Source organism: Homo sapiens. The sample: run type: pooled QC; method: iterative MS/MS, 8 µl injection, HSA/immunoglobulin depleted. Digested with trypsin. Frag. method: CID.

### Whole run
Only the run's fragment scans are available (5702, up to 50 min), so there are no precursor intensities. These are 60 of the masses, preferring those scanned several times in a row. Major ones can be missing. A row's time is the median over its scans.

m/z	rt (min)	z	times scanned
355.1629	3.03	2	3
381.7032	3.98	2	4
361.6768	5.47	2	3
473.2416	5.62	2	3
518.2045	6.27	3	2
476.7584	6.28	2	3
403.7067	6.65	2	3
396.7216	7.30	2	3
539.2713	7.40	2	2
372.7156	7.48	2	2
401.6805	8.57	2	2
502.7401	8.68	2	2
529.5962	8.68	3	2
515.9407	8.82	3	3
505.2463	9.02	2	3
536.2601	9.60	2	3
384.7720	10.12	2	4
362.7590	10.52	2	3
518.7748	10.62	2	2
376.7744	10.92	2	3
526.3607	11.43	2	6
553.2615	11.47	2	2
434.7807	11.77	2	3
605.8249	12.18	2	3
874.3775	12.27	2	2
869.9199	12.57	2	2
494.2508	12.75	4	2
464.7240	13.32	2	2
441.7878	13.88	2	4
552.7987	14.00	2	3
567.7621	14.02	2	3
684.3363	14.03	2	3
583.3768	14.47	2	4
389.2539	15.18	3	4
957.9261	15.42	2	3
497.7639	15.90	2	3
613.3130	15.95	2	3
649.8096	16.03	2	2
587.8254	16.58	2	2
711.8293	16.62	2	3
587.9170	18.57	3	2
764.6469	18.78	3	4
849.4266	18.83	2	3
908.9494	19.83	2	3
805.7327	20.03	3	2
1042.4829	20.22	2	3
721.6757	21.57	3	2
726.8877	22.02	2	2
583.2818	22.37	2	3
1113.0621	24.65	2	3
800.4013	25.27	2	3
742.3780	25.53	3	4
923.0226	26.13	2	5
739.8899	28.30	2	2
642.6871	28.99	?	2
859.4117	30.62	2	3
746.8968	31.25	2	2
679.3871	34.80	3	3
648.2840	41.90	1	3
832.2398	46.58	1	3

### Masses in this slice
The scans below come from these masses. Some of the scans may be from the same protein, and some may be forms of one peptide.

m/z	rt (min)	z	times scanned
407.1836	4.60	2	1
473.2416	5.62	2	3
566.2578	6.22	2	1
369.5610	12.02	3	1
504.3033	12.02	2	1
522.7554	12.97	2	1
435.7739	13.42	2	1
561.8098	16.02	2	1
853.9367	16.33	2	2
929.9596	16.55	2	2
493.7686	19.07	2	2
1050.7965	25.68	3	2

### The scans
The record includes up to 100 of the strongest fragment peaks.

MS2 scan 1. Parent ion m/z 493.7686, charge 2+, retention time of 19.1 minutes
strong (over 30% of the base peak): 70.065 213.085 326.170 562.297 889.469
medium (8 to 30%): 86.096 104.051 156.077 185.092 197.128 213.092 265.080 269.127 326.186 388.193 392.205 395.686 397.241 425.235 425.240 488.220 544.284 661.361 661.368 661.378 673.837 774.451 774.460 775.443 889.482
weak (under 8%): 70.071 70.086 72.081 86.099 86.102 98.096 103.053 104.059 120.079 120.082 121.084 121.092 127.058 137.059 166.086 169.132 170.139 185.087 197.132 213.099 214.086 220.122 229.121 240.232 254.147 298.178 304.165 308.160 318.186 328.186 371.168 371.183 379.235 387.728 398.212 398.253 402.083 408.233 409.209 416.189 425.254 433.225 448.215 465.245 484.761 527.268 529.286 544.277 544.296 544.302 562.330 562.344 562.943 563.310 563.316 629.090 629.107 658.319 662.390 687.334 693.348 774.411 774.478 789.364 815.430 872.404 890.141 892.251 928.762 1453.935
Best candidate: PDLVPGNFK (99%)
Explained peaks:
70.065 immonium P
72.081 immonium V
86.096 immonium L/I
120.082 immonium F
169.132 int(VP-CO)
185.092 a2
197.128 int(VP)
213.085 b2
298.178 a3
308.160 b3-H2O
326.170 b3
328.186 int(DLV)
387.728 y7²⁺
397.241 a4
416.189 int(PGNF)
425.240 b4
448.215 y4-NH3
465.245 y4
484.761 precursor-H2O²⁺
562.297 y5
661.368 y6
693.348 b7
774.451 y7
889.482 y8

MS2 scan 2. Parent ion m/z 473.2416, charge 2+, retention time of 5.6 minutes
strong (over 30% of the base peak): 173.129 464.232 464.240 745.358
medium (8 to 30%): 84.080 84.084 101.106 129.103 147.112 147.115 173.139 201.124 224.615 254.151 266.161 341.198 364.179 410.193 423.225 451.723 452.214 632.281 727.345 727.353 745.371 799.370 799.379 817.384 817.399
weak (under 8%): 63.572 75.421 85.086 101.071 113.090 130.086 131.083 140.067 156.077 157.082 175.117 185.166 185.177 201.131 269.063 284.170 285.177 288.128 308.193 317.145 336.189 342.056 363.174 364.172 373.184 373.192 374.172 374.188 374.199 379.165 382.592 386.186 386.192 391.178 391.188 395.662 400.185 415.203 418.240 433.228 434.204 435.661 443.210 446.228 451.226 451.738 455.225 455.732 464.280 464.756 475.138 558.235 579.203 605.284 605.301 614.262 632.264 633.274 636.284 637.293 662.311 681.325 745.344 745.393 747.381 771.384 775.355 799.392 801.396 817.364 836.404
Best candidate: TVIGPDGHK with a sodium ion in place of a proton (+21.982 Da); the site is not settled (90%)
Explained peaks:
84.080 immonium K-NH3
101.106 immonium K
129.103 y1-H2O
130.086 y1-NH3
147.112 y1
173.129 a2
201.124 b2
266.161 y2-H2O
284.170 y2
288.128 y5²⁺
341.198 y3
364.179 y7-H2O²⁺
373.184 y7²⁺
391.188 b8-H2O²⁺
400.185 b8²⁺
464.240 precursor-H2O²⁺
558.235 y5-NH3
605.284 b6
614.262 y6-H2O
632.281 y6
662.311 b7
727.353 y7-H2O
745.358 y7
799.370 b8

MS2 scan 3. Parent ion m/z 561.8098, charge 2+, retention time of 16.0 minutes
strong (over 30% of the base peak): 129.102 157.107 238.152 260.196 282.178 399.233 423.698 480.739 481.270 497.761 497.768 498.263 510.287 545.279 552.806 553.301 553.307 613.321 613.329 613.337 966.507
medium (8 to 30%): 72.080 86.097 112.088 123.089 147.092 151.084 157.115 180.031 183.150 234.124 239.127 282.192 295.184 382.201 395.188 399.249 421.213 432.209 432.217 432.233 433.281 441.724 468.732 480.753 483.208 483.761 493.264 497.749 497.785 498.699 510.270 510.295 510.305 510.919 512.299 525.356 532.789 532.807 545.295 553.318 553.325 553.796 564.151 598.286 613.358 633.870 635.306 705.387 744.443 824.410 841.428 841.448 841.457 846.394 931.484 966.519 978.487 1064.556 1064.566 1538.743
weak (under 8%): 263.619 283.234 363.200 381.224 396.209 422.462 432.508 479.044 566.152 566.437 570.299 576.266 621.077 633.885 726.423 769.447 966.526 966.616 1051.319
Best candidate: RLEVDIDIK + a sodium ion in place of a proton (+21.982 Da) (site open) (90%)
Explained peaks:
72.080 immonium V
86.097 immonium L/I
129.102 y1-H2O
260.196 y2
381.224 b3-H2O
382.201 b3-NH3
399.233 b3
423.698 b7-NH3²⁺
432.217 b7²⁺
481.270 b4-NH3
483.761 y8²⁺
493.264 y4-NH3
510.287 y4
552.806 precursor-H2O²⁺
553.301 precursor-NH3²⁺
553.307 precursor-H2O²⁺ isotope
613.329 b5
726.423 b6
846.394 b7-NH3
966.507 y8

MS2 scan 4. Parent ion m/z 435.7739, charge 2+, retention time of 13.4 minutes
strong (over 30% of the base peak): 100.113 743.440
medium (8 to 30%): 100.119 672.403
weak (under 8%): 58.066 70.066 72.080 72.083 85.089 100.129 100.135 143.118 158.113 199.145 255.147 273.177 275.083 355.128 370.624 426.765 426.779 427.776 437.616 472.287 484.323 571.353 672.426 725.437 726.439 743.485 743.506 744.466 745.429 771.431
Best candidate: VLSSIRVP (60%)
Explained peaks:
70.066 immonium P
72.080 immonium V
426.765 precursor-H2O²⁺
484.323 y4
571.353 y5

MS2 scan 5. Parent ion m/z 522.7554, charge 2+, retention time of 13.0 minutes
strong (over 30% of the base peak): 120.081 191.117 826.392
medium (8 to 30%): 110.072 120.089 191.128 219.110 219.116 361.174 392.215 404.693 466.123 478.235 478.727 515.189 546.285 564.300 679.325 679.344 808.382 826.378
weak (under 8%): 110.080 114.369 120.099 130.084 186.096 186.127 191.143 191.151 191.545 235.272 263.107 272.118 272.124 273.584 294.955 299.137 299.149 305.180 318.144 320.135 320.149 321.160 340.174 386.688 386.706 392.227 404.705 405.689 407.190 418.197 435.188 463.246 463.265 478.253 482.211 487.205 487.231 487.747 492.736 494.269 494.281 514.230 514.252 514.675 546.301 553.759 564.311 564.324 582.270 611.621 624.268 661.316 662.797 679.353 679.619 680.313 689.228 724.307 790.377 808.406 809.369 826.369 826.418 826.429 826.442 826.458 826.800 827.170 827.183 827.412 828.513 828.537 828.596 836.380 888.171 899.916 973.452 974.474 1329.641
Best candidate: AFFDTASTGK (99%)
Explained peaks:
120.081 immonium F
130.084 y1-NH3
191.117 a2
219.110 b2
305.180 y3
392.215 y4
404.693 y8-H2O²⁺
463.246 y5
478.235 y9-H2O²⁺
478.727 y9-NH3²⁺
487.231 y9²⁺
514.230 precursor-NH3²⁺
546.285 y6-H2O
564.300 y6
661.316 y7-H2O
679.325 y7
808.382 y8-H2O
809.369 y8-NH3
826.392 y8
973.452 y9

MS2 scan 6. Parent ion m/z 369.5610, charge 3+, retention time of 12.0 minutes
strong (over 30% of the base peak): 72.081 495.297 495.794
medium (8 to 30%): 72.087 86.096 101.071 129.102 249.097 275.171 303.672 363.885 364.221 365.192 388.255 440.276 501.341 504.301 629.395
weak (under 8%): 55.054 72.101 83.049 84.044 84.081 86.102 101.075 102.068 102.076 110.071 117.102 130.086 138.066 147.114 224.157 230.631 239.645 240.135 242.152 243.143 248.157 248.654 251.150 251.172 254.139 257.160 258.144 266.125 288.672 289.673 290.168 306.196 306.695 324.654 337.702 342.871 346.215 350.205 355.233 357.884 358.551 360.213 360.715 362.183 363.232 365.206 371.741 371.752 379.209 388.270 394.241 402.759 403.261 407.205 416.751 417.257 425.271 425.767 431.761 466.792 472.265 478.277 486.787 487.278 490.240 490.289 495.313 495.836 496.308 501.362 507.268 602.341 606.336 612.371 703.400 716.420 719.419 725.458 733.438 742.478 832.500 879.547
Best candidate: VQHIQLLQK (99%)
Explained peaks:
72.081 immonium V
84.044 immonium Q-NH3
84.081 immonium K-NH3
86.096 immonium L/I
101.071 immonium Q
110.071 immonium H
129.102 y1-H2O
130.086 y1-NH3
147.114 y1
239.645 b4²⁺
242.152 int(IQ)
251.150 int(HI)
251.172 y4²⁺
257.160 y2-H2O
258.144 y2-NH3
266.125 int(QH)
275.171 y2
303.672 b5²⁺
306.695 y5-NH3²⁺
355.233 int(IQL)
360.213 b6²⁺
363.232 y6-NH3²⁺
363.885 precursor-NH3³⁺
365.192 b3
371.741 y6²⁺
379.209 int(QHI)
388.255 y3
416.751 b7²⁺
431.761 y7-NH3²⁺
440.276 y7²⁺
472.265 b8-NH3²⁺
478.277 b4
495.794 y8-NH3²⁺
501.341 y4
504.301 y8²⁺
507.268 int(QHIQ)
606.336 b5
612.371 y5-NH3
629.395 y5
719.419 b6
725.458 y6-NH3
742.478 y6
832.500 b7
879.547 y7

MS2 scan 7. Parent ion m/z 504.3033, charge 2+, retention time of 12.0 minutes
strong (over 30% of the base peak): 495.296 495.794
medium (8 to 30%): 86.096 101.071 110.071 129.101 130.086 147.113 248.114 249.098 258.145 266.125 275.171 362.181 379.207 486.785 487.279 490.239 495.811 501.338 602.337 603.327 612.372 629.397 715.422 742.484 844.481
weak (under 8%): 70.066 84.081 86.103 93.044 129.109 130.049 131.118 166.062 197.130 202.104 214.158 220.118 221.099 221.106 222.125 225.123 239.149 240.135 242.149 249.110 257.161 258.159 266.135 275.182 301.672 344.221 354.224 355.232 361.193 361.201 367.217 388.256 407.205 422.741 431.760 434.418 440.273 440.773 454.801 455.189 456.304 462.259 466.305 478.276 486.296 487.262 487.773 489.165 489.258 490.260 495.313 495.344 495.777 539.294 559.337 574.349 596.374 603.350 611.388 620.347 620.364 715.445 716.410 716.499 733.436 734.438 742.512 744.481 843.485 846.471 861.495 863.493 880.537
Relative to scan 6, this peptide measures about 99.07 Da lighter. Recurring here: scan 6's y1, y2, y3, y4, y5, y6 and y7²⁺. Moved by the same mass: scan 6's b3 to 266.125 (b2 here), b4 to 379.207 (b3 here), b6 to 620.347 (b5 here), b7 to 733.436 (b6 here).
Best candidate: QHIQLLQK (99%)
Explained peaks:
84.081 immonium K-NH3
86.096 immonium L/I
101.071 a1
110.071 immonium H
129.101 y1-H2O
130.086 y1-NH3
147.113 y1
242.149 int(IQ)
248.114 b2-H2O
249.098 b2-NH3
257.161 y2-H2O
258.145 y2-NH3
266.125 b2
275.171 y2
301.672 b5-H2O²⁺
355.232 int(IQL)
361.201 b3-H2O
362.181 b3-NH3
379.207 b3
388.256 y3
422.741 b7-NH3²⁺
431.760 y7-NH3²⁺
440.273 y7²⁺
489.258 b4-H2O
490.239 b4-NH3
495.296 precursor-H2O²⁺
495.794 precursor-NH3²⁺
501.338 y4
602.337 b5-H2O
603.327 b5-NH3
612.372 y5-NH3
620.347 b5
629.397 y5
715.422 b6-H2O
716.410 b6-NH3
733.436 b6
742.484 y6
843.485 b7-H2O
861.495 b7

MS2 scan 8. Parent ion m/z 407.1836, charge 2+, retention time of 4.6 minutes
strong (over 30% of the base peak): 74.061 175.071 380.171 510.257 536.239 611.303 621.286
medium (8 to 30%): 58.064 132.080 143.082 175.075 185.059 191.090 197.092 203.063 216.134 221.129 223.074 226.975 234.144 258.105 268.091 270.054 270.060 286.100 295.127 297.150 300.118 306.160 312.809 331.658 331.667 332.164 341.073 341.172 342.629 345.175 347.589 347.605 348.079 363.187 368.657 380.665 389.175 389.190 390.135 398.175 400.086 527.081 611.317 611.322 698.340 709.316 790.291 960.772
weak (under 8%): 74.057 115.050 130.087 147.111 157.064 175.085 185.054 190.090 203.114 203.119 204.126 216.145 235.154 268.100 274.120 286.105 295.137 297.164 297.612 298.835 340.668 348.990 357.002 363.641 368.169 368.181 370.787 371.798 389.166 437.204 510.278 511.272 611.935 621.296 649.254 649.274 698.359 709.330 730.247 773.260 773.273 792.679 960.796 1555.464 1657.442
Best candidate: DSTFESK (99%)
Explained peaks:
74.061 immonium T
130.087 y1-NH3
147.111 y1
175.071 a2
185.054 b2-H2O
203.063 b2
216.134 y2-H2O
234.144 y2
286.105 b3-H2O
297.150 y5-H2O²⁺
306.160 y5²⁺
340.668 y6-H2O²⁺
345.175 y3-H2O
363.187 y3
398.175 precursor-H2O²⁺
510.257 y4
611.303 y5
649.254 b6-H2O
698.340 y6

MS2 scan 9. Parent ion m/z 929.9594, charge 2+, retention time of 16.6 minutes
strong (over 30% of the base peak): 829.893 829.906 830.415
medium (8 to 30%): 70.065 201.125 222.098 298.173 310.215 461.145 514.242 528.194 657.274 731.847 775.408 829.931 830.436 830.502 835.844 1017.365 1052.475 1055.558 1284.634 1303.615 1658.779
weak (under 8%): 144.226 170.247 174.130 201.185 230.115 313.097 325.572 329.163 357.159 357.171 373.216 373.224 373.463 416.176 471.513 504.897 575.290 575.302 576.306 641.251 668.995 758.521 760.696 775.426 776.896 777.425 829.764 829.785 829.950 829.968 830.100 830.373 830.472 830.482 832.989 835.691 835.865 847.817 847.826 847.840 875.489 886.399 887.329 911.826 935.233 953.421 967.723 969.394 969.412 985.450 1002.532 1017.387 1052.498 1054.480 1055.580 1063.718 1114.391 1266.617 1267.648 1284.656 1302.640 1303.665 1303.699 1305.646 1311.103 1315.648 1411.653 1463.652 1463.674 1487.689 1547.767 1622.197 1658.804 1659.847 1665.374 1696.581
Best candidate: SIPVC[Carbamidomethyl]GQDQVTVAMTPR (98%)
Explained peaks:
70.065 immonium P
201.125 b2
298.173 b3
310.215 int(IPV)
357.159 int(PVC[Carbamidomethyl])
373.216 y3
461.145 int(C[Carbamidomethyl]GQD)
575.302 y5
731.847 y13²⁺
775.408 y7
829.906 y15²⁺
985.450 b9
1002.532 y9
1266.617 b12-H2O
1284.634 b12
1302.640 y12
1658.804 y15

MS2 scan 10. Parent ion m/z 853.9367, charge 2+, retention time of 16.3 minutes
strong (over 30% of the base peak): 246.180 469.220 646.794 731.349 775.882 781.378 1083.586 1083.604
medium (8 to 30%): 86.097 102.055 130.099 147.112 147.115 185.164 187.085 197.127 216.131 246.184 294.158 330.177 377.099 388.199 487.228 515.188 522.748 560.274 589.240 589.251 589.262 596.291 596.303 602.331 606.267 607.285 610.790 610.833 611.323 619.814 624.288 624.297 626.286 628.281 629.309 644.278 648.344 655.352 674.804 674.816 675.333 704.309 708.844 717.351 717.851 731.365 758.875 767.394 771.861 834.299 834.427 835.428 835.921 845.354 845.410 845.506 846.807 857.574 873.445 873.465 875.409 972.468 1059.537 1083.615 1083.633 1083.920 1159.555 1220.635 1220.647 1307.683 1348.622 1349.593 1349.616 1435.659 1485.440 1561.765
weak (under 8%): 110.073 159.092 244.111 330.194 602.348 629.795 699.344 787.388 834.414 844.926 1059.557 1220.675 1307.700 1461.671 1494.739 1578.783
Best candidate: GVGWSHPLPQC[Carbamidomethyl]EIVK (99%)
Explained peaks:
86.097 immonium L/I
102.055 immonium E
110.073 immonium H
147.112 y1
159.092 immonium W
246.180 y2
469.220 b5-H2O
487.228 b5
515.188 int(PQC[Carbamidomethyl]E)
596.291 a6
606.267 b6-H2O
610.833 y10²⁺
624.288 b6
648.344 y5
674.804 b12²⁺
731.349 b13²⁺
767.394 y13-NH3²⁺
775.882 y13²⁺
834.427 b8
844.926 precursor-H2O²⁺
845.410 precursor-NH3²⁺
873.445 y7
1059.537 b10
1083.586 y9
1220.647 y10
1307.683 y11
1348.622 b12
1349.616 b12 isotope
1461.671 b13

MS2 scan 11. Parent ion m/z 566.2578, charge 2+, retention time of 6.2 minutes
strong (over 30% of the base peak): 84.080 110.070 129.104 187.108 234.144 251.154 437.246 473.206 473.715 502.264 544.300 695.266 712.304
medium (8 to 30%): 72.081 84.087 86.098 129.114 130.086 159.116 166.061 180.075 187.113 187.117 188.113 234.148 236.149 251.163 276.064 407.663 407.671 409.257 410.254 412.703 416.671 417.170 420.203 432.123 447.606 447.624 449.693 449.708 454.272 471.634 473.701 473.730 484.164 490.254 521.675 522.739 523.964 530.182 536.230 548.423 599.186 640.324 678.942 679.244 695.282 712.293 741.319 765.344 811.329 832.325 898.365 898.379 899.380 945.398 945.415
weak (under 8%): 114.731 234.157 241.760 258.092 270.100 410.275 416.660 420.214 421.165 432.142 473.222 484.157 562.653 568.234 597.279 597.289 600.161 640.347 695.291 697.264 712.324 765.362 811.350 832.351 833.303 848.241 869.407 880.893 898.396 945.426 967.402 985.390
Best candidate: SVIHC[Carbamidomethyl]DADSK (99%)
Explained peaks:
72.081 immonium V
84.080 immonium K-NH3
86.098 immonium L/I
110.070 immonium H
130.086 y1-NH3
187.108 b2
234.144 y2
407.663 y7-H2O²⁺
409.257 a4
416.671 y7²⁺
420.214 y4
437.246 b4
449.693 b8²⁺
473.206 y8²⁺
484.157 int(HC[Carbamidomethyl]DA)
522.739 y9²⁺
597.279 b5
695.266 y6
712.304 b6
765.344 b7-H2O
832.325 y7
898.379 b8
899.380 b8 isotope
945.415 y8
967.402 b9-H2O
985.390 b9

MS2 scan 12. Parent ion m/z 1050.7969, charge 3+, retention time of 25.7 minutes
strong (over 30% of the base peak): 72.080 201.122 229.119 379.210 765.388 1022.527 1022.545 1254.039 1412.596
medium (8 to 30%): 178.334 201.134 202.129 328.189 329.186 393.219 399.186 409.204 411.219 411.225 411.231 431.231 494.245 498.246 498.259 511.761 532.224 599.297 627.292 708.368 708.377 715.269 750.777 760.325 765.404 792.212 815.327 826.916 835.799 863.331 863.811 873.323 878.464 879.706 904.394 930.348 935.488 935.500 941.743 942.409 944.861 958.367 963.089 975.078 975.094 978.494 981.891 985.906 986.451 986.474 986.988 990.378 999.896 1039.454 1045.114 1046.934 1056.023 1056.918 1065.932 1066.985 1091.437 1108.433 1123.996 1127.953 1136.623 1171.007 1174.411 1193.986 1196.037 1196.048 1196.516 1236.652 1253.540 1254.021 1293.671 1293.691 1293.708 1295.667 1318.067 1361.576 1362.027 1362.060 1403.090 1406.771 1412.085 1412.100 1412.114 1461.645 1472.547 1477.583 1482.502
Best candidate: EVVTSEDGSDC[Carbamidomethyl]PEAMDLGTLSGIGTLDGFR, carrying a sodium ion in place of a proton (+21.982 Da) at an undetermined site (90%)
Explained peaks:
72.080 immonium V
201.122 a2
229.119 b2
328.189 b3
379.210 y3
411.225 b4-H2O
431.231 y8-NH3²⁺
494.245 y4
498.259 b5-H2O
511.761 y10²⁺
627.292 b6-H2O
708.368 y6
760.325 b7
765.388 y7
826.916 y16²⁺
878.464 y8
904.394 b9
935.500 y9
941.743 y27³⁺
986.474 y19²⁺
1022.527 y10
1045.114 precursor-NH3³⁺
1123.996 y21²⁺
1196.037 y23²⁺
1236.652 y12
1253.540 y24²⁺
1254.039 y24²⁺ isotope
1293.671 y13
1318.067 y25²⁺
1361.576 y26²⁺
1403.090 y27-H2O²⁺
1406.771 y14
1412.100 y27²⁺
1412.596 y27²⁺ isotope
1461.645 y28²⁺

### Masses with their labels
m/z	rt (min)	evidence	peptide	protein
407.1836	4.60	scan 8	DSTFESK	FGA
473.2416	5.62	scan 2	TVIGPDGHK with a sodium ion in place of a proton (+21.982 Da); the site is not settled	FGA
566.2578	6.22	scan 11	SVIHC[Carbamidomethyl]DADSK	C4BPA
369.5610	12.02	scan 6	VQHIQLLQK	FGA
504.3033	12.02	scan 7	QHIQLLQK	FGA
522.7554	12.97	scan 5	AFFDTASTGK	FGA
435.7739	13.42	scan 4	VLSSIRVP (uncertain)	AP3B2 (or a close relative), if the peptide is right
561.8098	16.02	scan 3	RLEVDIDIK and a sodium ion in place of a proton (+21.982 Da), position not fixed by the fragments	FGA
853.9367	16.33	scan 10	GVGWSHPLPQC[Carbamidomethyl]EIVK	C4BPA
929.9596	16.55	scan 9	SIPVC[Carbamidomethyl]GQDQVTVAMTPR	F2
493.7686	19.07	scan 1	PDLVPGNFK	FGA
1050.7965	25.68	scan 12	EVVTSEDGSDC[Carbamidomethyl]PEAMDLGTLSGIGTLDGFR and a sodium ion in place of a proton (+21.982 Da), position not fixed by the fragments	FGA

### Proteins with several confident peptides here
- Scans 1, 2, 3, 5, 6, 7, 8 and 12: 8 peptides of Fibrinogen alpha chain (FGA, P02671). These scans cover residues 149-157, 168-176, 230-238, 468-476, 481-510, 518-527 and 593-599 of its 866 residues.
- Scans 10 and 11: 2 peptides of C4b-binding protein alpha chain (C4BPA, P04003). These scans cover residues 160-174 and 277-286 of its 597 residues.